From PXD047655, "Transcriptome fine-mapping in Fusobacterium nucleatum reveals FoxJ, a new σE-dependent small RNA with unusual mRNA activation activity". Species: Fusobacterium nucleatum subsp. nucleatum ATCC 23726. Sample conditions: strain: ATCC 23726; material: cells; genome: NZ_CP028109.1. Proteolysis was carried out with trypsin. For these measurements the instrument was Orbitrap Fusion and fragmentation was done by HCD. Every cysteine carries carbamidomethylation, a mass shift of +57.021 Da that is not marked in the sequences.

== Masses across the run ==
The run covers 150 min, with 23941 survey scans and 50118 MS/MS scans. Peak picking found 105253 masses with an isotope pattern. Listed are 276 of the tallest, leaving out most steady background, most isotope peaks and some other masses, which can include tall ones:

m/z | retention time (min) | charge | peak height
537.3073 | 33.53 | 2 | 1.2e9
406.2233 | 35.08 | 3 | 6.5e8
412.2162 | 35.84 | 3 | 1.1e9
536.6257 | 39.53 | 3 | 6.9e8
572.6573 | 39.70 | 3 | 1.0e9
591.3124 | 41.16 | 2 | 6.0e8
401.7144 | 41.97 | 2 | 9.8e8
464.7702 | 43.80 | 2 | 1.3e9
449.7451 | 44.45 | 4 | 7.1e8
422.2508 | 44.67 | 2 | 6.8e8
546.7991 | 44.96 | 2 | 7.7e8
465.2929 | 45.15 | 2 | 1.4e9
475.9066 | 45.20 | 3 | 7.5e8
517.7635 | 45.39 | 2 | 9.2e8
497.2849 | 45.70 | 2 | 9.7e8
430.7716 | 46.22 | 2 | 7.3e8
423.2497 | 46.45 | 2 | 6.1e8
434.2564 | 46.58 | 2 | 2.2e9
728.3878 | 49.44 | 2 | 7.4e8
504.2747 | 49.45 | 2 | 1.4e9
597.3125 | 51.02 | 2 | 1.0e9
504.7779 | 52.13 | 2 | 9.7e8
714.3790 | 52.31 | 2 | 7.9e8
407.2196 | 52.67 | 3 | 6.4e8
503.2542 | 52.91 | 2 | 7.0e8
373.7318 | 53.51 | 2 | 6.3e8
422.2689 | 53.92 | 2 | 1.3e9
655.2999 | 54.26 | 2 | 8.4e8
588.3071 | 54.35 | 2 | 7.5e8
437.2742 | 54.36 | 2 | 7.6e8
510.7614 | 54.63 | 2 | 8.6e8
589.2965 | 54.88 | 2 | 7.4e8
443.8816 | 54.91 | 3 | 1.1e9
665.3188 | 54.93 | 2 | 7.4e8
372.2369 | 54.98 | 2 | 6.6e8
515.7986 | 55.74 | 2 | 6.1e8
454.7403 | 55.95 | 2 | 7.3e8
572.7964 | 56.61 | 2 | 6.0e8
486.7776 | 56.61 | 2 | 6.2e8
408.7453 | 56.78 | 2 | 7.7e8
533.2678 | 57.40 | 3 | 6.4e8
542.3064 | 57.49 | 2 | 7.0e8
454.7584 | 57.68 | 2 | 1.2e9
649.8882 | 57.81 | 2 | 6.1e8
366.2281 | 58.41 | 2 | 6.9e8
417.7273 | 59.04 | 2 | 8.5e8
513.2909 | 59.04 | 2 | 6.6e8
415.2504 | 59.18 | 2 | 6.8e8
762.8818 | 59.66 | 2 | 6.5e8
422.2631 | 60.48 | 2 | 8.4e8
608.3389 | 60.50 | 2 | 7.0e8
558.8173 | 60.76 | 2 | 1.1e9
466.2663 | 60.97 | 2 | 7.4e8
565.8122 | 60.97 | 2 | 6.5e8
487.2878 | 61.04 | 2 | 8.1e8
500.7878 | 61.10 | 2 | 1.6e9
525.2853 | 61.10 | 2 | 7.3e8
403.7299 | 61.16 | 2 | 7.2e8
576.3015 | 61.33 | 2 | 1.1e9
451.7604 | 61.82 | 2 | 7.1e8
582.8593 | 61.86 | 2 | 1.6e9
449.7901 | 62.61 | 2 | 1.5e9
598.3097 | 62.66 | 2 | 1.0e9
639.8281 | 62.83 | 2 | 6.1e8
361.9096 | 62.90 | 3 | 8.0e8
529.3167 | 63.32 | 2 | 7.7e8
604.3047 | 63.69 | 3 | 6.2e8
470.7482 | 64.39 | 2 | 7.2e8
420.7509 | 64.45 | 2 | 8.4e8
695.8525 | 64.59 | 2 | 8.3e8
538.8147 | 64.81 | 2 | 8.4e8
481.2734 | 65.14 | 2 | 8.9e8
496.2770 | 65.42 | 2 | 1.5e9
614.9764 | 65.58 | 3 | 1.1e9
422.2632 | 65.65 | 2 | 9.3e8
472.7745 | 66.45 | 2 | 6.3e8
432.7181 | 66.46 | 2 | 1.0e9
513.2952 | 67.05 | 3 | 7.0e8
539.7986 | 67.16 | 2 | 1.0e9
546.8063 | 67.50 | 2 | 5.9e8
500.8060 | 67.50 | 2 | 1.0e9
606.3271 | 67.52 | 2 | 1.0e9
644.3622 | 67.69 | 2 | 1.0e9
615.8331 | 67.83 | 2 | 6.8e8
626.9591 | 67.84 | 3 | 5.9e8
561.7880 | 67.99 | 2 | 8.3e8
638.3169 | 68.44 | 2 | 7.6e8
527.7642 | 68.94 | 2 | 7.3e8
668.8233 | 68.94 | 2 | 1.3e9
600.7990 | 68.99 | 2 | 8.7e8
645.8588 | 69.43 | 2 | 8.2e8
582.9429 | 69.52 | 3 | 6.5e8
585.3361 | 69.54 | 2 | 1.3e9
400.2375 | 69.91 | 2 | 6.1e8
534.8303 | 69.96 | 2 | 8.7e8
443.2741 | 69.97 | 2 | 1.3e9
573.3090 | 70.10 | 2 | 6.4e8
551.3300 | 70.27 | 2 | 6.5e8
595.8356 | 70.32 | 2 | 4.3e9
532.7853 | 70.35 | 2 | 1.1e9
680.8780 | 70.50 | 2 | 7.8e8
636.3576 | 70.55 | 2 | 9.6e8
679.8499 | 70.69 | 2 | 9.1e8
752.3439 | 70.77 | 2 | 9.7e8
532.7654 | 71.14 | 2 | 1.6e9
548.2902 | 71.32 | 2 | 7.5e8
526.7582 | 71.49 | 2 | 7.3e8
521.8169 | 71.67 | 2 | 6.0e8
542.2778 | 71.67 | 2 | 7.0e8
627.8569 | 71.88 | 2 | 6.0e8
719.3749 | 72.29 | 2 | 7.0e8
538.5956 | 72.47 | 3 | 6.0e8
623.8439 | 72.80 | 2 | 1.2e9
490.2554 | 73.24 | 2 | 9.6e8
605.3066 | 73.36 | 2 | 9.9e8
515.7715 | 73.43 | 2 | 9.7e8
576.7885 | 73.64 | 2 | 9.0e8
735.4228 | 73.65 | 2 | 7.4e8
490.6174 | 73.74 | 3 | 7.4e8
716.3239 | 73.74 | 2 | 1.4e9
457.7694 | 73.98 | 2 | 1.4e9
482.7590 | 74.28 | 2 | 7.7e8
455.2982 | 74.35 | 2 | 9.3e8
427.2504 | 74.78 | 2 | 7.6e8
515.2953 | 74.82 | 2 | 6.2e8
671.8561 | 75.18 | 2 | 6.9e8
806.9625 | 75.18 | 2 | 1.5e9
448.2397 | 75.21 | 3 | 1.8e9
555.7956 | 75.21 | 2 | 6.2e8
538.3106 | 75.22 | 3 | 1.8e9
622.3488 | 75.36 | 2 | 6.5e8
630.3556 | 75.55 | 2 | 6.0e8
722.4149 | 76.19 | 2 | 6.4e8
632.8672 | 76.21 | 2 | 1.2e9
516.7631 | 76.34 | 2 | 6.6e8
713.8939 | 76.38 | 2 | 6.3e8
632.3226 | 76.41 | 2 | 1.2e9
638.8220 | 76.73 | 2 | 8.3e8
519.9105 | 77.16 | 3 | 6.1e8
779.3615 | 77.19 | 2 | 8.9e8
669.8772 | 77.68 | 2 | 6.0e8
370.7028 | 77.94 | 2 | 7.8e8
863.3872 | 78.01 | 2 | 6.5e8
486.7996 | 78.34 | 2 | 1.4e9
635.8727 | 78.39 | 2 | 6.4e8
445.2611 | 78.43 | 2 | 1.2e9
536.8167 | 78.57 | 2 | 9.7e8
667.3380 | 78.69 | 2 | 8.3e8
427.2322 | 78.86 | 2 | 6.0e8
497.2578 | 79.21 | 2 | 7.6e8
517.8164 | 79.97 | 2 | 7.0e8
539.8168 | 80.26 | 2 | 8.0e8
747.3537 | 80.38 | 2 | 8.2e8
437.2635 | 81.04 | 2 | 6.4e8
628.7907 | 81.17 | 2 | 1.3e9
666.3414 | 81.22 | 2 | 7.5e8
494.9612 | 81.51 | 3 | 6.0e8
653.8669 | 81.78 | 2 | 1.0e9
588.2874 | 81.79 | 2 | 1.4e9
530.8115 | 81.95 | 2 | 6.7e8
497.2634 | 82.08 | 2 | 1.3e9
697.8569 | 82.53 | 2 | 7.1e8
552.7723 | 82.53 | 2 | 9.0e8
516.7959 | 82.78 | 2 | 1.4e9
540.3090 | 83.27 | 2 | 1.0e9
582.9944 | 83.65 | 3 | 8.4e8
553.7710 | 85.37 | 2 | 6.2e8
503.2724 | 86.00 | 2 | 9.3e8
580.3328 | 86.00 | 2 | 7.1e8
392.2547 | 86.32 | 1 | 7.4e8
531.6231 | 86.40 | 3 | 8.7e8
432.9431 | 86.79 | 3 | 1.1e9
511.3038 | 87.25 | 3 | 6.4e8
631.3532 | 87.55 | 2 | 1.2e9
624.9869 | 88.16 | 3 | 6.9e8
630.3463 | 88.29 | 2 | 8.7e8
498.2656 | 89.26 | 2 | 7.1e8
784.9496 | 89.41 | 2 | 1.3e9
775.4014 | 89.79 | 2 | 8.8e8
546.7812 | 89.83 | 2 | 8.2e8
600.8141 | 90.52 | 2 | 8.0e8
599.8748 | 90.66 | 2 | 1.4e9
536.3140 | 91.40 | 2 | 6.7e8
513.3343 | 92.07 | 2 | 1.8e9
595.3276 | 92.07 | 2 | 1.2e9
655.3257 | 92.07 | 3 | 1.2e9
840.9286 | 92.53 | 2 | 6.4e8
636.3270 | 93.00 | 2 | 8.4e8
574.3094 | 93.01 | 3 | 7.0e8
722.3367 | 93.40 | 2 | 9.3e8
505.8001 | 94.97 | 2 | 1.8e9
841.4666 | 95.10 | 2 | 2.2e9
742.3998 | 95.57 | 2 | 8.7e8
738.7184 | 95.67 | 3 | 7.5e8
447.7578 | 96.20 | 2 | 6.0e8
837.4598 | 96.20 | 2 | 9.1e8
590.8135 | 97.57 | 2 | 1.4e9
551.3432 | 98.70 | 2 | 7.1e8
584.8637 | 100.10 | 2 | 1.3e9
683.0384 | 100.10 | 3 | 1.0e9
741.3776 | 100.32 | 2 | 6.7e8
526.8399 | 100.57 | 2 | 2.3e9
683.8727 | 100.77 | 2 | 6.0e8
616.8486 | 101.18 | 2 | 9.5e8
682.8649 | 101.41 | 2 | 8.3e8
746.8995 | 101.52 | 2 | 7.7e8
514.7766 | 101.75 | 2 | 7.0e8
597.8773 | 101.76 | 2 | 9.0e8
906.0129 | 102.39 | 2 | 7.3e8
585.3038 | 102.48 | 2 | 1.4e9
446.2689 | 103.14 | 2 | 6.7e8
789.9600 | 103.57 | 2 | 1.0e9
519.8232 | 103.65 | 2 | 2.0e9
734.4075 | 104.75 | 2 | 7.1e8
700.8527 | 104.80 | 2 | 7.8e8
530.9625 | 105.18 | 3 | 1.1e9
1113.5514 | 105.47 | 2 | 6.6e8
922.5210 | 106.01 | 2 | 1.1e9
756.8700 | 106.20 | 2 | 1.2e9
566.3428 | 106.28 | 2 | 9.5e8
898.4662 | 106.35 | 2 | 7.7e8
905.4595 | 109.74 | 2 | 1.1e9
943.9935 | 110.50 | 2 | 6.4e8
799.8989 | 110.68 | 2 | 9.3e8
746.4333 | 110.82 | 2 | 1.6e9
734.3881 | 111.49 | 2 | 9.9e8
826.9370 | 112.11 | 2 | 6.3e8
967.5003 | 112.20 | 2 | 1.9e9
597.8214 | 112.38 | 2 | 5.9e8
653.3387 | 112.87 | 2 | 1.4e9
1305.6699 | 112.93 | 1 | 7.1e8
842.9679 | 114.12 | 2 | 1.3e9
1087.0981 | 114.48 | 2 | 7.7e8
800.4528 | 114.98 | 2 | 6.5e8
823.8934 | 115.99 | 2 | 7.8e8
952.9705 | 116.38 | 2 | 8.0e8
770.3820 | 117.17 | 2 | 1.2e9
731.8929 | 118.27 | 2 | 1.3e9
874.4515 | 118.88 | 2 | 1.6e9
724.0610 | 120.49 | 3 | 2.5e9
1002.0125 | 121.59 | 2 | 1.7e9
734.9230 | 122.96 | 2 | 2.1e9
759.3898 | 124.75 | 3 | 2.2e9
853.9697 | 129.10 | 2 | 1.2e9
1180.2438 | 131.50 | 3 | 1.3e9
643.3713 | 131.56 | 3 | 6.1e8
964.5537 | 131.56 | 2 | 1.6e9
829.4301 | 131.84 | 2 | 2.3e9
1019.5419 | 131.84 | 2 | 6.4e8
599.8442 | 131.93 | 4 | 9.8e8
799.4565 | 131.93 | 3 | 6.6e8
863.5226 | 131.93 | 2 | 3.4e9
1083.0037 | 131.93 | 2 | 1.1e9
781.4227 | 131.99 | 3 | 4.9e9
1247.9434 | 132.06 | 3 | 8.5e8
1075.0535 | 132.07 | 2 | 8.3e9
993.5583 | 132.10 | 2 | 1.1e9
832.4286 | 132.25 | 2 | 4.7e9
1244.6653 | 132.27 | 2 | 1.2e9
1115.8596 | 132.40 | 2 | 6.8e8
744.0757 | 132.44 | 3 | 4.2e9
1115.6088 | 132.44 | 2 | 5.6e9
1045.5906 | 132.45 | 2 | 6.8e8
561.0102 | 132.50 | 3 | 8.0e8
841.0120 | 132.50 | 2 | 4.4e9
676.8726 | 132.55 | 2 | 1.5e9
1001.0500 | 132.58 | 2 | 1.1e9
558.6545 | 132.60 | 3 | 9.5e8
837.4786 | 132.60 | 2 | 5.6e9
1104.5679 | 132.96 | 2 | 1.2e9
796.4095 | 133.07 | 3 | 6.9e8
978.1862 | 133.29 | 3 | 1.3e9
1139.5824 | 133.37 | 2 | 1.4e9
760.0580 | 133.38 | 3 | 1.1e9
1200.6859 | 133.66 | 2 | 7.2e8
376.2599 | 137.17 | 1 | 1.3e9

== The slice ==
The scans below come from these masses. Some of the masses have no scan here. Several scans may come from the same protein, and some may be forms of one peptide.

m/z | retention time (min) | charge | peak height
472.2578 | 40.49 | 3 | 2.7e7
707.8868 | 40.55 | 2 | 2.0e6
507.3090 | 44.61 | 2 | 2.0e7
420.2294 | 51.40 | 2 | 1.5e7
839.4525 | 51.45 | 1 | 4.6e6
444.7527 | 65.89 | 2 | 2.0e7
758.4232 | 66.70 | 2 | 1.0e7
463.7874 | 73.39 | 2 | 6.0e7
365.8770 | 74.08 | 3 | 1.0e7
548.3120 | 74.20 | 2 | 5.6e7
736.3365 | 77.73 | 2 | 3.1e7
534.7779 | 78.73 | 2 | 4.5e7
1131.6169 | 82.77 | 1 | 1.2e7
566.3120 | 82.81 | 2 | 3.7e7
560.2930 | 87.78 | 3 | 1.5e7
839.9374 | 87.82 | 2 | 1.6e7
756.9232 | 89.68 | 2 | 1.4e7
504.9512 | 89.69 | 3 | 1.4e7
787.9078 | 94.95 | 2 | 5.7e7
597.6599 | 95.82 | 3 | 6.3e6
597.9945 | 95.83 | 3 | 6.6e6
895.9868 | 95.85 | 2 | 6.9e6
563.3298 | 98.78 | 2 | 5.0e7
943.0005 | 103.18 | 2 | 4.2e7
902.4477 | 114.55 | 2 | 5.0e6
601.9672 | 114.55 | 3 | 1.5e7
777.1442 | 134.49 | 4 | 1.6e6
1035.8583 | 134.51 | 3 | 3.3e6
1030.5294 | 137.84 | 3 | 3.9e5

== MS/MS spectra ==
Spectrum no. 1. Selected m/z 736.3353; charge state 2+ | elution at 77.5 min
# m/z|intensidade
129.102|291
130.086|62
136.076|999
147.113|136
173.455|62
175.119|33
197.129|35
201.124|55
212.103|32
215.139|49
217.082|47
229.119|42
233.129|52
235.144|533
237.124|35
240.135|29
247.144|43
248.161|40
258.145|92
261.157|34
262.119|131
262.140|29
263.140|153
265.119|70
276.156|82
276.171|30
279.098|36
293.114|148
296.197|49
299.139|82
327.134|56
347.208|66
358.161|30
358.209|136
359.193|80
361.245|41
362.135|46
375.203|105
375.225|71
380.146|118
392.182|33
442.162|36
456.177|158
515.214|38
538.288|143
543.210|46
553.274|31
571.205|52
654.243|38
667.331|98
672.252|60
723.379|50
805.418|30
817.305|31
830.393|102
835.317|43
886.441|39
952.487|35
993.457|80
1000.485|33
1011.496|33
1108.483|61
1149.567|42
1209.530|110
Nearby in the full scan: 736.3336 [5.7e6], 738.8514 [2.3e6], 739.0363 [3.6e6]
Annotation:
147.113: y1
276.156: y2
375.225: y3
538.288: y4
667.331: y5
830.393: y6
993.457: y7
1108.483: y8
1209.530: y9
263.140: b2
129.102: y1-H2O
130.086: y1-NH3
258.145: y2-H2O
235.144: a2
201.124: internal VE-CO
217.082: internal TD
229.119: internal VE
237.124: internal YT-CO
265.119: internal YT
279.098: internal DY
293.114: internal YE
299.139: internal YY-CO
327.134: internal YY
362.135: internal YTD-H2O
380.146: internal YTD
392.182: internal EYV
442.162: internal DYY
456.177: internal YYE
543.210: internal YTDY
571.205: internal DYYE
136.076: Y immonium
Candidate: VYTDYYEYVEK
Posterior probability: 0.99
Protein: Tex-like protein N-terminal domain protein (HMPREF0397_1448, D5RE13)

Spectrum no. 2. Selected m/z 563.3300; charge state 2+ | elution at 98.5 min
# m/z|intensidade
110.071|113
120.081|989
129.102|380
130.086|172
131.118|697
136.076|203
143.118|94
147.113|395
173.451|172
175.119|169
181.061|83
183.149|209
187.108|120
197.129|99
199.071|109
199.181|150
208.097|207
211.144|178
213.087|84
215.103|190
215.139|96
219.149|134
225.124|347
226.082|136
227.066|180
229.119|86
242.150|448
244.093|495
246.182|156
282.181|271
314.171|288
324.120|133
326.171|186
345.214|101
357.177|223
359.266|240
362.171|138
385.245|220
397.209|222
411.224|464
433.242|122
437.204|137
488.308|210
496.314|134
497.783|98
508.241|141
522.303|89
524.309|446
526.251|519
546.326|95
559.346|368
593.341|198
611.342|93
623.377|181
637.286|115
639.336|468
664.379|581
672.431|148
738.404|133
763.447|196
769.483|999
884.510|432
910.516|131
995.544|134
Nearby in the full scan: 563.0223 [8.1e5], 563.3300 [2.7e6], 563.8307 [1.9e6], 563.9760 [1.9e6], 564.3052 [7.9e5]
Annotation:
147.113: y1
246.182: y2
359.266: y3
488.308: y4
559.346: y5
672.431: y6
769.483: y7
385.245: y7²⁺
884.510: y8
242.150: b2
357.177: b3
129.102: y1-H2O
130.086: y1-NH3
995.544: y9-NH3
497.783: y9-H2O²⁺
225.124: b2-NH3
437.204: b4-NH3
282.181: internal PLA
314.171: internal LAE
326.171: internal DPL
397.209: internal DPLA
411.224: internal PLAE
524.309: internal PLAEL
623.377: internal PLAELV
Candidate: IQDPLAELVK
Posterior probability: 0.99
Protein: Tex-like protein N-terminal domain protein (HMPREF0397_1448, D5RE13)

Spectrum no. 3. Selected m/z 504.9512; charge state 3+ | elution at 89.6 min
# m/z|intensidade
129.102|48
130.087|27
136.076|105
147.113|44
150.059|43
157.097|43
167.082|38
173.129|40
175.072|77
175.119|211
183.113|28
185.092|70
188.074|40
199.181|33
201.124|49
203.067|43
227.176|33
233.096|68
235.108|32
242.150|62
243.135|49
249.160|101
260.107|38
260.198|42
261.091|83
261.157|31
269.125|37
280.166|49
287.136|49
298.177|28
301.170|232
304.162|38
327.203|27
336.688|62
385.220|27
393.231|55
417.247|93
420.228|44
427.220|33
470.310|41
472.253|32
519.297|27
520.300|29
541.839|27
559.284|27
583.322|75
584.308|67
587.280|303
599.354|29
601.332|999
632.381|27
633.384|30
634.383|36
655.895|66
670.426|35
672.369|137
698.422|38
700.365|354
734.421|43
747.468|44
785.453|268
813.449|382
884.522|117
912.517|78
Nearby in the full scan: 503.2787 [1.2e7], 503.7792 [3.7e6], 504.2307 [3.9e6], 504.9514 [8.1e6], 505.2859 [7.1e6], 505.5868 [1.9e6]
Annotation:
175.119: y1
304.162: y2
417.247: y3
601.332: y5
301.170: y5²⁺
541.839: y9²⁺
599.354: y10²⁺
655.895: y11²⁺
203.067: b2
587.280: b5
700.365: b6
813.449: b7
912.517: b8
287.136: y2-NH3
583.322: y5-H2O
584.308: y5-NH3
175.072: a2
559.284: a5
672.369: a6
785.453: a7
884.522: a8
157.097: internal PS-CO
167.082: internal PS-H2O
173.129: internal SL-CO
183.113: internal SL-H2O
185.092: internal PS
199.181: internal LI-CO
201.124: internal SL
227.176: internal LI
243.135: internal IE
280.166: internal PSI-H2O
298.177: internal PSI
385.220: internal LDR
427.220: internal PSIE
472.253: internal SLDR
Candidate: DSLDRLIVPSIER
Posterior probability: 0.99
Protein: Tex-like protein N-terminal domain protein (HMPREF0397_1448, D5RE13)

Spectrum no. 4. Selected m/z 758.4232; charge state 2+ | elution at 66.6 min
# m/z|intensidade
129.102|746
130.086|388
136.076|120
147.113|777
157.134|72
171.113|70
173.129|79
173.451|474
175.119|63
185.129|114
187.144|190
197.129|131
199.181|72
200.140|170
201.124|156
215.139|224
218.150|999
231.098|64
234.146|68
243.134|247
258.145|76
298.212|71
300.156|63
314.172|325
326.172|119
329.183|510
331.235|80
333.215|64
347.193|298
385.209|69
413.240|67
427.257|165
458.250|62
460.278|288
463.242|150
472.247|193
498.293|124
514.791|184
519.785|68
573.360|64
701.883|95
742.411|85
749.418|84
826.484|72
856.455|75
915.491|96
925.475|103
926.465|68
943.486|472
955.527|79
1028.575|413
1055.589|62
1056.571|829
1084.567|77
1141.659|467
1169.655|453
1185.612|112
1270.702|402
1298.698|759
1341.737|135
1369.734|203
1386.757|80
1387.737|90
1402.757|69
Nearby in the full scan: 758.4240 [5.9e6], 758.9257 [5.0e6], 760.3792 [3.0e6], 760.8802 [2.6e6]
Annotation:
147.113: y1
218.150: y2
347.193: y3
460.278: y4
573.360: y5
1402.757: y12
701.883: y12²⁺
215.139: b2
742.411: b6
856.455: b7
943.486: b8
472.247: b8²⁺
1056.571: b9
1169.655: b10
1298.698: b11
1369.734: b12
129.102: y1-H2O
130.086: y1-NH3
200.140: y2-H2O
201.124: y2-NH3
329.183: y3-H2O
197.129: b2-H2O
326.172: b3-H2O
925.475: b8-H2O
926.465: b8-NH3
463.242: b8-H2O²⁺
519.785: b9-H2O²⁺
187.144: a2
915.491: a8
1028.575: a9
1141.659: a10
1270.702: a11
1341.737: a12
749.418: precursor-H2O²⁺
231.098: internal TE
243.134: internal EL
314.172: internal IEA
427.257: internal IIEA
Candidate: LTEELRNSIIEAK
Posterior probability: 0.98
Protein: Tex-like protein N-terminal domain protein (HMPREF0397_1448, D5RE13)

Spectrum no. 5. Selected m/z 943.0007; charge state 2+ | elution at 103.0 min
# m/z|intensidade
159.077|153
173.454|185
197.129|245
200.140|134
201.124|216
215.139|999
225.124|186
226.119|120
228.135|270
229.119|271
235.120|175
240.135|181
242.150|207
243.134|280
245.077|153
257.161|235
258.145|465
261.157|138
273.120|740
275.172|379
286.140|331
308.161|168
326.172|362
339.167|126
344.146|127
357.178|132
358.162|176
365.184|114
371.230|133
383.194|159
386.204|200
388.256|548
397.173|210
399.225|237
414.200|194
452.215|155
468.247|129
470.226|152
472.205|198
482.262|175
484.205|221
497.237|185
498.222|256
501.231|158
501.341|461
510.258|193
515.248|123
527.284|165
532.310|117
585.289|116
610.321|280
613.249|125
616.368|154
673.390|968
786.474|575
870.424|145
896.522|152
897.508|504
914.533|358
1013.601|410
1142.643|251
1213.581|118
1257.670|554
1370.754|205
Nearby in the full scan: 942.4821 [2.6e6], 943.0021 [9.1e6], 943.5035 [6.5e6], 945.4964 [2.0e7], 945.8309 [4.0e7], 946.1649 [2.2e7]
Annotation:
275.172: y2
388.256: y3
501.341: y4
616.368: y5
673.390: y6
786.474: y7
914.533: y8
1013.601: y9
1142.643: y10
1257.670: y11
1370.754: y12
243.134: b2
515.248: b5
257.161: y2-H2O
258.145: y2-NH3
371.230: y3-NH3
896.522: y8-H2O
897.508: y8-NH3
225.124: b2-H2O
326.172: b3-H2O
383.194: b4-H2O
497.237: b5-H2O
498.222: b5-NH3
610.321: b6-H2O
215.139: a2
159.077: internal TG
200.140: internal NL-CO
201.124: internal LD-CO
228.135: internal NL
229.119: internal LD
242.150: internal QI
245.077: internal DE
273.120: internal TGN
286.140: internal IGD
339.167: internal EVQ-H2O
344.146: internal DEV
357.178: internal EVQ
358.162: internal LDE
386.204: internal ITGN
399.225: internal IGDI
414.200: internal QIGD
472.205: internal NLDE
Candidate: EITGNLDEVQIGDILQK
Posterior probability: 0.99
Protein: Tex-like protein N-terminal domain protein (HMPREF0397_1448, D5RE13)

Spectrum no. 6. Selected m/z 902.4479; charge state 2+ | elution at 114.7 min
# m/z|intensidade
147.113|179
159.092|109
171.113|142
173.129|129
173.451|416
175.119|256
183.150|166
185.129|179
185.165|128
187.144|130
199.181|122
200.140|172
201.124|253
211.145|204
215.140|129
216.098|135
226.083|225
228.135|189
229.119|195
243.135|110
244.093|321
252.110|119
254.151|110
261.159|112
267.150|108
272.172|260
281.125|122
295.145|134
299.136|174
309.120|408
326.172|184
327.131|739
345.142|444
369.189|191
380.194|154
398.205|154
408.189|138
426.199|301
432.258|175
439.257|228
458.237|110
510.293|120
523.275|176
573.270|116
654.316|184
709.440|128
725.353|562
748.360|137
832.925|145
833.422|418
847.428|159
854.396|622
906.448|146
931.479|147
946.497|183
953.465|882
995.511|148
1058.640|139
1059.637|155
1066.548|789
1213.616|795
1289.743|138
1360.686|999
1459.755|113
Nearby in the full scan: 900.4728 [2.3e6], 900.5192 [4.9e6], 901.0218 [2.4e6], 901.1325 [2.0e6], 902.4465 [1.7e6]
Annotation:
175.119: y1
272.172: y2
523.275: y4
654.316: y5
725.353: y6
854.396: y7
953.465: y8
1066.548: y9
1213.616: y10
1360.686: y11
1459.755: y12
244.093: b2
345.142: b3
369.189: y3-NH3
226.083: b2-H2O
327.131: b3-H2O
426.199: b4-H2O
573.270: b5-H2O
833.422: b7-H2O
216.098: a2
173.129: internal TV-CO
201.124: internal TV
229.119: internal VE
252.110: internal HN
261.159: internal FL
267.150: internal FF-CO
295.145: internal FF
Candidate: ENTVFFLVEAMHNPR
Posterior probability: 0.99
Protein: Tex-like protein N-terminal domain protein (HMPREF0397_1448, D5RE13)

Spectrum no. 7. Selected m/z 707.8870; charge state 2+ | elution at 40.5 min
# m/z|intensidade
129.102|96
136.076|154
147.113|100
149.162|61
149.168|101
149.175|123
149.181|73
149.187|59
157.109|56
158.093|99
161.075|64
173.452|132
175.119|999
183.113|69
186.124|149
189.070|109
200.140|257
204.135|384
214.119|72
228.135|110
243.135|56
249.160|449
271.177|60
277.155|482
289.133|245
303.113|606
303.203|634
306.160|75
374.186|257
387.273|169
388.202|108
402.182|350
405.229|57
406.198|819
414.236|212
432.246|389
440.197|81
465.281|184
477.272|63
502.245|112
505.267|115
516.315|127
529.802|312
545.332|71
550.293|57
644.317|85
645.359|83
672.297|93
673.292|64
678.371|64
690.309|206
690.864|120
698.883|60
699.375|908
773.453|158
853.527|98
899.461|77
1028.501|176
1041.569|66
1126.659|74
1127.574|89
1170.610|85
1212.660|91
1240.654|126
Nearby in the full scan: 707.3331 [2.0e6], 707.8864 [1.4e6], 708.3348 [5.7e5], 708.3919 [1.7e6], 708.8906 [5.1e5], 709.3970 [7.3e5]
Annotation:
175.119: y1
387.273: y3
516.315: y4
645.359: y5
773.453: y6
465.281: y7²⁺
529.802: y8²⁺
228.135: b2
899.461: b7
1028.501: b8
1127.574: b9
1240.654: b10
157.109: y1-H2O
158.093: y1-NH3
271.177: y2-NH3
1041.569: y8-NH3
1170.610: y9-NH3
200.140: a2
1212.660: a10
698.883: precursor-H2O²⁺
699.375: precursor-NH3²⁺
Candidate: NLEERKEEVIR
Posterior probability: 0.99
Protein: Tex-like protein N-terminal domain protein (HMPREF0397_1448, D5RE13)

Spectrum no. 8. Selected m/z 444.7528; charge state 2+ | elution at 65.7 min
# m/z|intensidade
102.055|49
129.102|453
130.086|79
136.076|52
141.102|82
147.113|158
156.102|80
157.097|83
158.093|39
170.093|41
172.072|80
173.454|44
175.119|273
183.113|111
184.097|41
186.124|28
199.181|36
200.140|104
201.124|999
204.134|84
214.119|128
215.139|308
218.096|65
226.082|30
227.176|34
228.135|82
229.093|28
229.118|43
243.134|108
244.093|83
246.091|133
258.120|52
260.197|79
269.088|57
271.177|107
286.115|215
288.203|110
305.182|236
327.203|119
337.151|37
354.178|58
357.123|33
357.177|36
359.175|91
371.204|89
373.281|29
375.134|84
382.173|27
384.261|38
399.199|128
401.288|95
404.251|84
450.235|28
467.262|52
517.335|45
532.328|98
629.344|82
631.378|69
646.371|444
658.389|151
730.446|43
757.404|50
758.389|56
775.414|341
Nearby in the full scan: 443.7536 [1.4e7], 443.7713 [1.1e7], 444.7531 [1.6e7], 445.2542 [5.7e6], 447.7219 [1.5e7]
Annotation:
175.119: y1
288.203: y2
401.288: y3
532.328: y4
646.371: y5
775.414: y6
243.134: b2
357.177: b3
158.093: y1-NH3
271.177: y2-NH3
384.261: y3-NH3
629.344: y5-NH3
757.404: y6-H2O
758.389: y6-NH3
215.139: a2
357.123: internal ENM-H2O
359.175: internal NMI
375.134: internal ENM
102.055: E immonium
Candidate: IENMILR
Posterior probability: 0.99
Protein: Tex-like protein N-terminal domain protein (HMPREF0397_1448, D5RE13)
Apparently also in the isolation window: GVVNLVTGK (2+), giving y1 147.113, b2 157.097, y2 204.134, y3 305.182, y4 404.251, y5 517.335, y6 631.378, y7 730.446

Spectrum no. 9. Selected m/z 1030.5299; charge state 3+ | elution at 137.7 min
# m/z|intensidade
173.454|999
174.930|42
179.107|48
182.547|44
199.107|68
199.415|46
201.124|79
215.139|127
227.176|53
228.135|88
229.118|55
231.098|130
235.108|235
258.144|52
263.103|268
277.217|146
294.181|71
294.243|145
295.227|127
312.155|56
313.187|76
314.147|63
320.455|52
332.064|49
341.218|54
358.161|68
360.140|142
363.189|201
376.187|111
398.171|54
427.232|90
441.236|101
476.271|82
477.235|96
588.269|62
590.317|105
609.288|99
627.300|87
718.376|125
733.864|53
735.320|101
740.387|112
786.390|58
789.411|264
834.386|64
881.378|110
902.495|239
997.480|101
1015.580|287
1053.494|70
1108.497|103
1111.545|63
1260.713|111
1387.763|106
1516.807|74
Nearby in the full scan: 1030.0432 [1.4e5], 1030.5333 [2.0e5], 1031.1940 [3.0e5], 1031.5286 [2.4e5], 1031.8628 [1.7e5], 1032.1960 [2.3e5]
Annotation:
363.189: y3
476.271: y4
590.317: y5
718.376: y6
789.411: y7
902.495: y8
1015.580: y9
1387.763: y13
1516.807: y14
263.103: b2
376.187: b3
477.235: b4
735.320: b6
834.386: b7
258.144: y2-H2O
588.269: b5-H2O
235.108: a2
313.187: internal IAQ
314.147: internal AQN
358.161: internal EEV
360.140: internal TEE
427.232: internal IAQN
441.236: internal PTIE
627.300: internal PTIEDA
Candidate: DFITEEVPTIEDAIEGAMLIIAQNISEK
Posterior probability: 0.99
Protein: Tex-like protein N-terminal domain protein (HMPREF0397_1448, D5RE13)

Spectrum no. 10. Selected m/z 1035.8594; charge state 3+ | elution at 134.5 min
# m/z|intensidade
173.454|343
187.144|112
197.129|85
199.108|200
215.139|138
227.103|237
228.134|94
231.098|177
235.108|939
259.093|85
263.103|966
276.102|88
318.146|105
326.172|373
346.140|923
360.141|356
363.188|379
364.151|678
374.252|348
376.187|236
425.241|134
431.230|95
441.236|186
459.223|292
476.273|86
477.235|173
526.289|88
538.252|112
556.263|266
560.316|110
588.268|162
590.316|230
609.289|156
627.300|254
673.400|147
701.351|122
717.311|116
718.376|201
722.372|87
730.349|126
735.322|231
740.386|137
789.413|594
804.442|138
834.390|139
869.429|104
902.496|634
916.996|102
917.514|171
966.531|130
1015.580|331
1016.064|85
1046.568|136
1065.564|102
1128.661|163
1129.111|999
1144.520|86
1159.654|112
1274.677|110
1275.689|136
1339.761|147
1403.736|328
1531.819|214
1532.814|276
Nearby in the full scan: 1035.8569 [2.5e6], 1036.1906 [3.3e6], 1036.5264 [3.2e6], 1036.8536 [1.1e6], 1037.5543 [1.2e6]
Against scan 9, the neutral mass is about 15.99 Da heavier. Recurring here: that scan's b7, y3, y4, y5, y6, y7, y8 and y9. Shifted by that mass: scan 9's y14 to 1532.814.
Annotation:
363.188: y3
476.273: y4
590.316: y5
718.376: y6
789.413: y7
902.496: y8
1015.580: y9
1128.661: y10
1275.689: y11
1532.814: y14
263.103: b2
376.187: b3
477.235: b4
735.322: b6
834.390: b7
701.351: y6-NH3
1339.761: y13-CH4SO
459.223: b4-H2O
588.268: b5-H2O
717.311: b6-H2O
235.108: a2
187.144: internal IT-CO
197.129: internal VP
199.108: internal PT
215.139: internal IT
228.134: internal NI
231.098: internal TE
259.093: internal EE
276.102: internal GAM[Oxidation]
326.172: internal EVP
360.141: internal TEE
441.236: internal PTIE
556.263: internal PTIED
627.300: internal PTIEDA
Candidate: DFITEEVPTIEDAIEGAM[Oxidation]LIIAQNISEK
Posterior probability: 0.99
Protein: Tex-like protein N-terminal domain protein (HMPREF0397_1448, D5RE13)

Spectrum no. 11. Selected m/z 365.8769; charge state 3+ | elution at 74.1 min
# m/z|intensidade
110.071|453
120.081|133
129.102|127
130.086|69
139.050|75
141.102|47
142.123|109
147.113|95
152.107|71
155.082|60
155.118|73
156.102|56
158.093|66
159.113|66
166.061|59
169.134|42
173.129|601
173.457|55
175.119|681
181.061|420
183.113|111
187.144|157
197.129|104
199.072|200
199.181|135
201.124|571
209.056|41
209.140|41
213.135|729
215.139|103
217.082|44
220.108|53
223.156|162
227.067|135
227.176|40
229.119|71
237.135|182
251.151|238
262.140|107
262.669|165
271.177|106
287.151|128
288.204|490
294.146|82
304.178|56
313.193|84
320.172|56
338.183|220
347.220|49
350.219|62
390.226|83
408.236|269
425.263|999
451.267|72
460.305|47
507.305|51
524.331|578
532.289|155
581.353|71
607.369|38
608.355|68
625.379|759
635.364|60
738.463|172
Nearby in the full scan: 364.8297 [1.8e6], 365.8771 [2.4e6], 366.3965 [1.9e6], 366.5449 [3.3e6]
Annotation:
175.119: y1
288.204: y2
425.263: y3
213.135: y3²⁺
524.331: y4
262.669: y4²⁺
625.379: y5
313.193: y5²⁺
738.463: y6
158.093: y1-NH3
271.177: y2-NH3
408.236: y3-NH3
507.305: y4-NH3
607.369: y5-H2O
608.355: y5-NH3
227.067: b2-H2O
217.082: a2
173.129: internal TV-CO
183.113: internal TV-H2O
187.144: internal LT-CO
197.129: internal LT-H2O
199.181: internal IL-CO
201.124: internal TV
209.140: internal VH-CO
215.139: internal LT
223.156: internal HL-CO
227.176: internal IL
229.119: internal DI
237.135: internal VH
251.151: internal HL
320.172: internal TVH-H2O
338.183: internal TVH
350.219: internal VHL
451.267: internal LTVH
110.071: H immonium
Candidate: EDILTVHLR
Posterior probability: 0.99
Protein: Tex-like protein N-terminal domain protein (HMPREF0397_1448, D5RE13)

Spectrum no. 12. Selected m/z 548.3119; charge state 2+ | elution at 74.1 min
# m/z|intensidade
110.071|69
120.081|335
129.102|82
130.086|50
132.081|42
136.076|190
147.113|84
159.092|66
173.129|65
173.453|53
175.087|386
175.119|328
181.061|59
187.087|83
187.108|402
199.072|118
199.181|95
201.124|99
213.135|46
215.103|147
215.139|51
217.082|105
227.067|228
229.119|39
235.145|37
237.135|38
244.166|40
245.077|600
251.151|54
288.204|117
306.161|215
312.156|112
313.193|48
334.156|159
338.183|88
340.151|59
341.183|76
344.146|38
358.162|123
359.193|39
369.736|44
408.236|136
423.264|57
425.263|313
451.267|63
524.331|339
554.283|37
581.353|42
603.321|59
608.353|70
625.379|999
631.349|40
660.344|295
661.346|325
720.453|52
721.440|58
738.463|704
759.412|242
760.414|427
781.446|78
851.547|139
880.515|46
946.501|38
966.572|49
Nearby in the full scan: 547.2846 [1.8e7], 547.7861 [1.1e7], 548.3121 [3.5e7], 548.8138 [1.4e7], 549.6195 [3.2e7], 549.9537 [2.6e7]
The same neutral mass as scan 11, in a different charge state and at about the same time. Recurring here: that scan's y1, y2, y3, y4, y5, y5²⁺ and y6.
Annotation:
175.119: y1
288.204: y2
425.263: y3
524.331: y4
625.379: y5
313.193: y5²⁺
738.463: y6
369.736: y6²⁺
851.547: y7
966.572: y8
245.077: b2
358.162: b3
408.236: y3-NH3
608.353: y5-NH3
720.453: y6-H2O
721.440: y6-NH3
227.067: b2-H2O
340.151: b3-H2O
554.283: b5-H2O
217.082: a2
173.129: internal TV-CO
201.124: internal TV
215.139: internal LT
229.119: internal DI
237.135: internal VH
251.151: internal HL
338.183: internal TVH
451.267: internal LTVH
110.071: H immonium
Candidate: EDILTVHLR
Posterior probability: 0.99
Protein: Tex-like protein N-terminal domain protein (HMPREF0397_1448, D5RE13)

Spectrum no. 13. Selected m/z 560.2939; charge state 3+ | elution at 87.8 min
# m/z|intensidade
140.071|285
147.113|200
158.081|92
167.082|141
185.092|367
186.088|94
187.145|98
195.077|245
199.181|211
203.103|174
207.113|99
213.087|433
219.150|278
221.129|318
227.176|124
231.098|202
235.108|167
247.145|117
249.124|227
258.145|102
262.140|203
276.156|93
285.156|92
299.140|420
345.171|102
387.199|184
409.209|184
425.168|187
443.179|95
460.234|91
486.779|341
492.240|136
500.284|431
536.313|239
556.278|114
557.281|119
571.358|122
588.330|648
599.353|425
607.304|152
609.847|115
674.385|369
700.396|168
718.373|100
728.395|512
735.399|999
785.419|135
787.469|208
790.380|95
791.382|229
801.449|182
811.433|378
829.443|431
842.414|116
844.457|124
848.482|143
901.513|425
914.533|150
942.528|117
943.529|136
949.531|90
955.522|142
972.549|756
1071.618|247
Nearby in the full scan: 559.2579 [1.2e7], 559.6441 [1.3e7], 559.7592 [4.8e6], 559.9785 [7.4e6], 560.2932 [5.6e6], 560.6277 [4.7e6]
Annotation:
147.113: y1
276.156: y2
203.103: y3²⁺
674.385: y5
787.469: y6
901.513: y7
972.549: y8
486.779: y8²⁺
1071.618: y9
536.313: y9²⁺
609.847: y10²⁺
231.098: b2
258.145: y2-H2O
955.522: y8-NH3
213.087: b2-H2O
443.179: b4-H2O
285.156: internal VAN
Candidate: ETETFVANIIREEK
Posterior probability: 0.99
Protein: Tex-like protein N-terminal domain protein (HMPREF0397_1448, D5RE13)
Apparently also in the isolation window: RTEIVETIFGMRPK (3+), giving b3 387.199, b4 500.284, y5 588.330, b5 599.353, b6 728.395, y6 735.399, b7 829.443, y7 848.482, b8 942.528, y8 949.531

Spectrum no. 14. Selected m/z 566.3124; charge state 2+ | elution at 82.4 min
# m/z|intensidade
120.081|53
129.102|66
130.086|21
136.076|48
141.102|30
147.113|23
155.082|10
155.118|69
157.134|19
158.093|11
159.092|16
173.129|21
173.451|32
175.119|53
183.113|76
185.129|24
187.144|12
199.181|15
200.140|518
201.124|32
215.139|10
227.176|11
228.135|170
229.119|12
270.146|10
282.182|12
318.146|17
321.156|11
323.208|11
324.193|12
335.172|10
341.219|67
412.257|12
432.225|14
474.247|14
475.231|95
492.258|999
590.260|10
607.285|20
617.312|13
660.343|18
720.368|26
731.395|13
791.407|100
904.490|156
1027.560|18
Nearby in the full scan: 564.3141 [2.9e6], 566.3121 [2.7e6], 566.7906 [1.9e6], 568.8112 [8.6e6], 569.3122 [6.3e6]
Annotation:
175.119: y1
492.258: y4
607.285: y5
720.368: y6
791.407: y7
904.490: y8
228.135: b2
341.219: b3
412.257: b4
158.093: y1-NH3
321.156: y2-NH3
474.247: y4-H2O
475.231: y4-NH3
590.260: y5-NH3
323.208: b3-H2O
324.193: b3-NH3
200.140: a2
155.082: internal PG
157.134: internal LA-CO
185.129: internal LA
199.181: internal IL-CO
201.124: internal LD-CO
227.176: internal IL
229.119: internal LD
318.146: internal PGY
136.076: Y immonium
Candidate: NILALDPGYR
Posterior probability: 0.99
Protein: Tex-like protein N-terminal domain protein (HMPREF0397_1448, D5RE13)

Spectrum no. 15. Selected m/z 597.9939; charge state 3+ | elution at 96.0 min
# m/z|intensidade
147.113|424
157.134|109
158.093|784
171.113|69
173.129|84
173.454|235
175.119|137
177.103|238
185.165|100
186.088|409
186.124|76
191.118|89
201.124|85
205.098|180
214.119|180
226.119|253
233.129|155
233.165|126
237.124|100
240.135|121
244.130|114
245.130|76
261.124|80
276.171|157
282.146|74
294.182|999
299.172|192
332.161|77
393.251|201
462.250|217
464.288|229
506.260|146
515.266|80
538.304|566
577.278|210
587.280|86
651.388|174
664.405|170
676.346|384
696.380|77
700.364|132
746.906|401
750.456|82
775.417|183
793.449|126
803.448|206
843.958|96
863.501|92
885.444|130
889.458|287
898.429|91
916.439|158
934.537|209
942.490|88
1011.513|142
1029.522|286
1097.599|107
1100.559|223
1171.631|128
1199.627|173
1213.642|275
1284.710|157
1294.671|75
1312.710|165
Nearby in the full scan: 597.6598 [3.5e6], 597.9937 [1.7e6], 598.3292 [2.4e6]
Annotation:
147.113: y1
294.182: y2
393.251: y3
464.288: y4
664.405: y6
793.449: y7
696.380: y12²⁺
746.906: y13²⁺
803.448: y14²⁺
186.088: b2
299.172: b3
885.444: b8
276.171: y2-H2O
282.146: b3-NH3
158.093: a2
Candidate: NALTERAEIESIAVFK selected as M+1
Posterior probability: 0.99
Protein: Tex-like protein N-terminal domain protein (HMPREF0397_1448, D5RE13)

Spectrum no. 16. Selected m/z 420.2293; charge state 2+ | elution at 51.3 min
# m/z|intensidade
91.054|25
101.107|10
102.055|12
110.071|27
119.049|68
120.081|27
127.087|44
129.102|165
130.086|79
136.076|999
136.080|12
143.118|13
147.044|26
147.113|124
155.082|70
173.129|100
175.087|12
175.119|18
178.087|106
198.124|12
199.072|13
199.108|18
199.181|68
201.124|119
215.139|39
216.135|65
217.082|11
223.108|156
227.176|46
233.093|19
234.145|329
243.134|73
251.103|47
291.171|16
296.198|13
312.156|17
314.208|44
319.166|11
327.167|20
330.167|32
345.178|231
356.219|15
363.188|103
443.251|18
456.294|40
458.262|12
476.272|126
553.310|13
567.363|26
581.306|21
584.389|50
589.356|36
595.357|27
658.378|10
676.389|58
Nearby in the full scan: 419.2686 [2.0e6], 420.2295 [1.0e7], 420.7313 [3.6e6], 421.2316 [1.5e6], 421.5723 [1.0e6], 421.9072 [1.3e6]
Annotation:
147.113: y1
234.145: y2
363.188: y3
476.272: y4
589.356: y5
676.389: y6
251.103: b2
129.102: y1-H2O
130.086: y1-NH3
216.135: y2-H2O
345.178: y3-H2O
458.262: y4-H2O
658.378: y6-H2O
233.093: b2-H2O
223.108: a2
173.129: internal SI-CO
199.072: internal ES-H2O
199.181: internal II-CO
201.124: internal SI
215.139: internal IE-CO
217.082: internal ES
227.176: internal II
243.134: internal IE
296.198: internal SII-H2O
312.156: internal IES-H2O
314.208: internal SII
330.167: internal IES
356.219: internal IIE
443.251: internal SIIE
101.107: K immonium
102.055: E immonium
136.076: Y immonium
Candidate: YSIIESK
Posterior probability: 0.99
Protein: Tex-like protein N-terminal domain protein (HMPREF0397_1448, D5RE13)

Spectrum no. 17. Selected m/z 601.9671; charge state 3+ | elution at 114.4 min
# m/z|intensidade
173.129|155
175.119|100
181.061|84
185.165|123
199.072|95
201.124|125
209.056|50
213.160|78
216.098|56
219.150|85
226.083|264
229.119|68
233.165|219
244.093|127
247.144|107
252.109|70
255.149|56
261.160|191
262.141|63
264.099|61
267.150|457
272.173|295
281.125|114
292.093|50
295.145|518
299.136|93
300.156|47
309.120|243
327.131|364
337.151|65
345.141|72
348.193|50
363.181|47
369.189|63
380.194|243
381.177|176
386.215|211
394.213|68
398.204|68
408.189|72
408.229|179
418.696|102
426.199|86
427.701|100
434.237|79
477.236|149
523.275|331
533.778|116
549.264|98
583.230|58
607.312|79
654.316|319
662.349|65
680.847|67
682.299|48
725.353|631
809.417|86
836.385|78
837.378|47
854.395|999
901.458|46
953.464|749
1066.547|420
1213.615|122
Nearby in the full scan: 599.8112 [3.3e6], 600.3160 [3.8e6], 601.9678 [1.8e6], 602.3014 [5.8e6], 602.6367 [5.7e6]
Same neutral mass as scan 6, in a different charge state and at about the same time. The peaks in common include that scan's y2, y4, y5, y6, y7, y8, y9 and y10.
Annotation:
175.119: y1
272.173: y2
386.215: y3
523.275: y4
262.141: y4²⁺
654.316: y5
725.353: y6
363.181: y6²⁺
854.395: y7
427.701: y7²⁺
953.464: y8
477.236: y8²⁺
1066.547: y9
533.778: y9²⁺
1213.615: y10
607.312: y10²⁺
680.847: y11²⁺
244.093: b2
345.141: b3
255.149: y2-NH3
369.189: y3-NH3
836.385: y7-H2O
418.696: y7-H2O²⁺
226.083: b2-H2O
327.131: b3-H2O
426.199: b4-H2O
216.098: a2
173.129: internal TV-CO
185.165: internal LV-CO
201.124: internal TV
213.160: internal LV
219.150: internal VF-CO
229.119: internal VE
233.165: internal FL-CO
247.144: internal VF
252.109: internal HN
261.160: internal FL
267.150: internal FF-CO
295.145: internal FF
300.156: internal VEA
348.193: internal TVF
394.213: internal VFF
408.229: internal FFL
Candidate: ENTVFFLVEAMHNPR
Posterior probability: 0.99
Protein: Tex-like protein N-terminal domain protein (HMPREF0397_1448, D5RE13)

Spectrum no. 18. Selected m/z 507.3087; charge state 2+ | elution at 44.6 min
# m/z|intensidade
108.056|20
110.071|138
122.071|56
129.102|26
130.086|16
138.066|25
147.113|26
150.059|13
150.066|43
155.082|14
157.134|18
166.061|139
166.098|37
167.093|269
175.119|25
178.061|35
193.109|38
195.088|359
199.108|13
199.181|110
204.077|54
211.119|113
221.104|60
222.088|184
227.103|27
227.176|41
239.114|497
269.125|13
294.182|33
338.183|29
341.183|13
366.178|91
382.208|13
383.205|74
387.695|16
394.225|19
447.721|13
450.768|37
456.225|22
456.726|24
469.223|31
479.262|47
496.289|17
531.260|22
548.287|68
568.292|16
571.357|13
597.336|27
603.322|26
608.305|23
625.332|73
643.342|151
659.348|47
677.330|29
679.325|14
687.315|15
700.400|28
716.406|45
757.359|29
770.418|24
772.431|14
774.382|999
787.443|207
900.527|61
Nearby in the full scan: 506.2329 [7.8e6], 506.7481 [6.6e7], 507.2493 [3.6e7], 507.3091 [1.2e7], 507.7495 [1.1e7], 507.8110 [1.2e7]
Annotation:
147.113: y1
603.322: y5
716.406: y6
787.443: y7
394.225: y7²⁺
900.527: y8
450.768: y8²⁺
227.176: b2
129.102: y1-H2O
130.086: y1-NH3
770.418: y7-NH3
199.181: a2
Candidate: ILALNRGEK
Posterior probability: 0.90
Protein: Tex-like protein N-terminal domain protein (HMPREF0397_1448, D5RE13)

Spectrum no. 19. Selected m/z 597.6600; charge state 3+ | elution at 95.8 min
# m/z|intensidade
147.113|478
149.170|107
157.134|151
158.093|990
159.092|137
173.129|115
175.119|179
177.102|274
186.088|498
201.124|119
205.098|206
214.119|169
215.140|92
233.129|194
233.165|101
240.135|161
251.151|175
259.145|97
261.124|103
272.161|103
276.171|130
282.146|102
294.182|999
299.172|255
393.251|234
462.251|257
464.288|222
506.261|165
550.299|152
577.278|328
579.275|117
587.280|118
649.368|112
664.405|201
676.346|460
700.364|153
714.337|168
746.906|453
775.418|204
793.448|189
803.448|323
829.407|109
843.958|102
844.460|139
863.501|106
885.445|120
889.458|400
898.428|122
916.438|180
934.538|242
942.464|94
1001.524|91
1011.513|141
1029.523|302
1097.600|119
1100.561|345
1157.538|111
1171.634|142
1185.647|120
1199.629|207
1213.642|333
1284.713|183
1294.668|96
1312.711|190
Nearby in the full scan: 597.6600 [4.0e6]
Annotation:
147.113: y1
294.182: y2
393.251: y3
464.288: y4
664.405: y6
793.448: y7
746.906: y13²⁺
803.448: y14²⁺
186.088: b2
299.172: b3
885.445: b8
276.171: y2-H2O
282.146: b3-NH3
158.093: a2
272.161: internal SIA
Candidate: NALTERAEIESIAVFK
Posterior probability: 0.99
Protein: Tex-like protein N-terminal domain protein (HMPREF0397_1448, D5RE13)

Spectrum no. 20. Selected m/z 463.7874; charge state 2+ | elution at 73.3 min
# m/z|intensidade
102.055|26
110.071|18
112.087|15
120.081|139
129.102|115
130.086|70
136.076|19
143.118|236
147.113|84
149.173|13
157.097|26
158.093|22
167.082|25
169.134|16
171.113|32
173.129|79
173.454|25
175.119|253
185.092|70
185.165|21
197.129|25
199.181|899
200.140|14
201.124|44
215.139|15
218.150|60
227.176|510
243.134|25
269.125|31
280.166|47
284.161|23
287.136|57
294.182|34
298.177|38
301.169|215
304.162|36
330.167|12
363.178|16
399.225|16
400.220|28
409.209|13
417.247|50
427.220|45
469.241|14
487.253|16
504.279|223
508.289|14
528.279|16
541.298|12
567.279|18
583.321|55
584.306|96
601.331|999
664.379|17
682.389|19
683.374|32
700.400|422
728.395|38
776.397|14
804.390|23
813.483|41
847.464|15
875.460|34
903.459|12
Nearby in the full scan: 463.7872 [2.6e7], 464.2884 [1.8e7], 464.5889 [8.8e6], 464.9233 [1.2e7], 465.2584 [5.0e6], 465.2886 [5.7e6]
Against scan 3, the neutral mass is about 586.27 Da lighter. The peaks in common include that scan's y1, y2, y3, y5 and y5²⁺. Moved by the same mass: that scan's b7 to 227.176 (b2 here).
Annotation:
175.119: y1
304.162: y2
417.247: y3
504.279: y4
601.331: y5
301.169: y5²⁺
700.400: y6
813.483: y7
227.176: b2
158.093: y1-NH3
287.136: y2-NH3
400.220: y3-NH3
487.253: y4-NH3
583.321: y5-H2O
584.306: y5-NH3
682.389: y6-H2O
683.374: y6-NH3
199.181: a2
157.097: internal PS-CO
167.082: internal PS-H2O
169.134: internal VP-CO
173.129: internal SI-CO
185.092: internal PS
197.129: internal VP
201.124: internal SI
215.139: internal IE-CO
243.134: internal IE
280.166: internal PSI-H2O
284.161: internal VPS
298.177: internal PSI
330.167: internal SIE
427.220: internal PSIE
102.055: E immonium
112.087: R-NH3 immonium
Candidate: LIVPSIER
Posterior probability: 0.99
Protein: Tex-like protein N-terminal domain protein (HMPREF0397_1448, D5RE13)

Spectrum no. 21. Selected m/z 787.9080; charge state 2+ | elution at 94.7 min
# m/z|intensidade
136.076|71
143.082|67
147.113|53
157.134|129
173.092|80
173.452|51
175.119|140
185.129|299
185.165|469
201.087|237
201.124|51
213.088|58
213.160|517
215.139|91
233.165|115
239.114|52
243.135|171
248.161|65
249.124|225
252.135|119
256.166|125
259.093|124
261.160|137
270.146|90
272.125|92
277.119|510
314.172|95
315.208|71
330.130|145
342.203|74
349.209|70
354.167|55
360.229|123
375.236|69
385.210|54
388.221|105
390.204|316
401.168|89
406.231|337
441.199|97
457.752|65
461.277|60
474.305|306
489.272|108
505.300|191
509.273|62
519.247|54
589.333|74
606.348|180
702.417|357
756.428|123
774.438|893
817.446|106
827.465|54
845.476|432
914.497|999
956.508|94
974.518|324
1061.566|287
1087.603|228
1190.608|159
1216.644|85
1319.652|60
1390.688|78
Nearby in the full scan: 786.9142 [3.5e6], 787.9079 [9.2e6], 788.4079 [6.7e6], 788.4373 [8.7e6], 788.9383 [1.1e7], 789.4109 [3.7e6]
Annotation:
175.119: y1
375.236: y3
474.305: y4
589.333: y5
702.417: y6
817.446: y7
914.497: y8
457.752: y8²⁺
1061.566: y9
1190.608: y10
1319.652: y11
1390.688: y12
185.129: b2
256.166: b3
385.210: b4
157.134: a2
272.125: internal AAE
330.130: internal AEE
401.168: internal AAEE
441.199: internal PDLD
Candidate: IAAEEFPDLDVTVR
Posterior probability: 0.99
Protein: Tex-like protein N-terminal domain protein (HMPREF0397_1448, D5RE13)
Apparently also in the isolation window: VLFELEAPATVGTTK (2+), giving y1 147.113, b2 213.160, y2 248.161, y3 349.209, b3 360.229, y4 406.231, b4 489.272, y5 505.300, y6 606.348, y8 774.438, y9 845.476, y10 974.518, y11 1087.603, y12 1216.644

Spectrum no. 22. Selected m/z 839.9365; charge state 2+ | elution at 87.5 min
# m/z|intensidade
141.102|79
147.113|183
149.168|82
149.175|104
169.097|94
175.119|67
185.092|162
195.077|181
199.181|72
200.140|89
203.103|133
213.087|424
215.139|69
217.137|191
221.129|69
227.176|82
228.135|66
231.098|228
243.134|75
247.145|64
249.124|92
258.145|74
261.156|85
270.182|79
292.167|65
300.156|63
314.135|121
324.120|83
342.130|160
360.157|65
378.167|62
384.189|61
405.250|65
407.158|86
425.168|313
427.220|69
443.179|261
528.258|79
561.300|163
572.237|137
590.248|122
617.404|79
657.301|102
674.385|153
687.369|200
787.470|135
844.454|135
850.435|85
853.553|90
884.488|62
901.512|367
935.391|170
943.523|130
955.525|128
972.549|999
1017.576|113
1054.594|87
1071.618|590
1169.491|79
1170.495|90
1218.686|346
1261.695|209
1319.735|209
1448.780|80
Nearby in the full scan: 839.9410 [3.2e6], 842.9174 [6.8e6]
Same neutral mass as scan 13, at another charge and at about the same time. Shared peaks include that scan's b2, y1, y5, y6, y7, y8 and y9.
Annotation:
147.113: y1
561.300: y4
674.385: y5
787.470: y6
901.512: y7
972.549: y8
1071.618: y9
1218.686: y10
1319.735: y11
1448.780: y12
231.098: b2
258.145: y2-H2O
884.488: y7-NH3
955.525: y8-NH3
1054.594: y9-NH3
213.087: b2-H2O
342.130: b3-H2O
443.179: b4-H2O
590.248: b5-H2O
203.103: a2
199.181: internal II-CO
200.140: internal NI-CO
221.129: internal TF-CO
227.176: internal II
228.135: internal NI
247.145: internal FV
249.124: internal TF
360.157: internal ETF-H2O
378.167: internal ETF
Candidate: ETETFVANIIREEK
Posterior probability: 0.99
Protein: Tex-like protein N-terminal domain protein (HMPREF0397_1448, D5RE13)

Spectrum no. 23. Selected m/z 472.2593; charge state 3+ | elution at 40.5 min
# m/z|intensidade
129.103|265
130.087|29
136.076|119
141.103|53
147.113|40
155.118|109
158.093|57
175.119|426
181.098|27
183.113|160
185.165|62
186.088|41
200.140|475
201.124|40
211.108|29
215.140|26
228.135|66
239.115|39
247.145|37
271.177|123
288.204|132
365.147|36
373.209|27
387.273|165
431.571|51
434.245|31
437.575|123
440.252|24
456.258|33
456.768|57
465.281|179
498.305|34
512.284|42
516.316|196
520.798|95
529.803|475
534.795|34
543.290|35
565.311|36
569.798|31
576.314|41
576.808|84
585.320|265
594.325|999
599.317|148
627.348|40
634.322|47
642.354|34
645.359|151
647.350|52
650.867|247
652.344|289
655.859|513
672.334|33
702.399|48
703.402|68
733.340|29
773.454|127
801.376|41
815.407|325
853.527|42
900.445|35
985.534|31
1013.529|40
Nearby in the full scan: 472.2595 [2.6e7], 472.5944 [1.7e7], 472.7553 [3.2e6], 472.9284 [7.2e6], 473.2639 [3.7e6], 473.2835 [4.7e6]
Same neutral mass as scan 7, at another charge and at about the same time. Recurring here: that scan's b2, y1, y3, y4, y5, y6, y7²⁺ and y8²⁺.
Annotation:
175.119: y1
288.204: y2
387.273: y3
516.316: y4
645.359: y5
773.454: y6
465.281: y7²⁺
529.803: y8²⁺
594.325: y9²⁺
650.867: y10²⁺
434.245: y10³⁺
228.135: b2
158.093: y1-NH3
271.177: y2-NH3
498.305: y4-H2O
627.348: y5-H2O
456.768: y7-NH3²⁺
520.798: y8-H2O²⁺
585.320: y9-H2O²⁺
642.354: y10-NH3²⁺
211.108: b2-NH3
200.140: a2
543.290: internal EERK
Candidate: NLEERKEEVIR
Posterior probability: 0.99
Protein: Tex-like protein N-terminal domain protein (HMPREF0397_1448, D5RE13)

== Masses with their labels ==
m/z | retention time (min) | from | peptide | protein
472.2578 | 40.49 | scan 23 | NLEERKEEVIR | Tex-like protein N-terminal domain protein (D5RE13)
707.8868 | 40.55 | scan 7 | NLEERKEEVIR | Tex-like protein N-terminal domain protein (D5RE13)
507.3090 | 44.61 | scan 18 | ILALNRGEK | Tex-like protein N-terminal domain protein (D5RE13)
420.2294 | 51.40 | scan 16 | YSIIESK | Tex-like protein N-terminal domain protein (D5RE13)
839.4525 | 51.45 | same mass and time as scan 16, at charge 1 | YSIIESK | Tex-like protein N-terminal domain protein (D5RE13)
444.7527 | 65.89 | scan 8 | IENMILR | Tex-like protein N-terminal domain protein (D5RE13)
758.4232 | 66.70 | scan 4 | LTEELRNSIIEAK | Tex-like protein N-terminal domain protein (D5RE13)
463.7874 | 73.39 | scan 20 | LIVPSIER | Tex-like protein N-terminal domain protein (D5RE13)
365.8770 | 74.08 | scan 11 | EDILTVHLR | Tex-like protein N-terminal domain protein (D5RE13)
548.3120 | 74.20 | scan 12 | EDILTVHLR | Tex-like protein N-terminal domain protein (D5RE13)
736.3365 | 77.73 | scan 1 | VYTDYYEYVEK | Tex-like protein N-terminal domain protein (D5RE13)
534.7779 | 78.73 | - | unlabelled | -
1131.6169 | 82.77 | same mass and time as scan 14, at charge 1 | NILALDPGYR | Tex-like protein N-terminal domain protein (D5RE13)
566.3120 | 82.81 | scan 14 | NILALDPGYR | Tex-like protein N-terminal domain protein (D5RE13)
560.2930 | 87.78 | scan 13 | ETETFVANIIREEK | Tex-like protein N-terminal domain protein (D5RE13)
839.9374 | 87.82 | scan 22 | ETETFVANIIREEK | Tex-like protein N-terminal domain protein (D5RE13)
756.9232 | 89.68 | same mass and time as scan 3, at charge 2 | DSLDRLIVPSIER | Tex-like protein N-terminal domain protein (D5RE13)
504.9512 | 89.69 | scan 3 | DSLDRLIVPSIER | Tex-like protein N-terminal domain protein (D5RE13)
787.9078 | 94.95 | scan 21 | IAAEEFPDLDVTVR | Tex-like protein N-terminal domain protein (D5RE13)
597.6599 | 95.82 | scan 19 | NALTERAEIESIAVFK | Tex-like protein N-terminal domain protein (D5RE13)
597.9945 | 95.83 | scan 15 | NALTERAEIESIAVFK selected as M+1 | Tex-like protein N-terminal domain protein (D5RE13)
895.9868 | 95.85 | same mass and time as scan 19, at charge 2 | NALTERAEIESIAVFK | Tex-like protein N-terminal domain protein (D5RE13)
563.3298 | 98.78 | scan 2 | IQDPLAELVK | Tex-like protein N-terminal domain protein (D5RE13)
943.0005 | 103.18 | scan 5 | EITGNLDEVQIGDILQK | Tex-like protein N-terminal domain protein (D5RE13)
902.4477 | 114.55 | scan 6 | ENTVFFLVEAMHNPR | Tex-like protein N-terminal domain protein (D5RE13)
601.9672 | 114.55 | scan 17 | ENTVFFLVEAMHNPR | Tex-like protein N-terminal domain protein (D5RE13)
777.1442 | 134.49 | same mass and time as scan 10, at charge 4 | DFITEEVPTIEDAIEGAM[Oxidation]LIIAQNISEK | Tex-like protein N-terminal domain protein (D5RE13)
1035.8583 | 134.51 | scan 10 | DFITEEVPTIEDAIEGAM[Oxidation]LIIAQNISEK | Tex-like protein N-terminal domain protein (D5RE13)
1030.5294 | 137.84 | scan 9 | DFITEEVPTIEDAIEGAMLIIAQNISEK | Tex-like protein N-terminal domain protein (D5RE13)

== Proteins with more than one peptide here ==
- Scans 1, 2, 3, 4, 5, 6, 7, 8, 9, 10, 11, 12, 13, 14, 15, 16, 17, 18, 19, 20, 21, 22 and 23: 17 peptides of Tex-like protein N-terminal domain protein (HMPREF0397_1448, D5RE13). These scans cover residues 41-57, 63-73, 81-93, 143-170, 184-190, 203-213, 222-239, 248-254, 271-283, 287-302, 318-327, 343-357, 388-401, 422-435 and 444-453 of its 722 residues.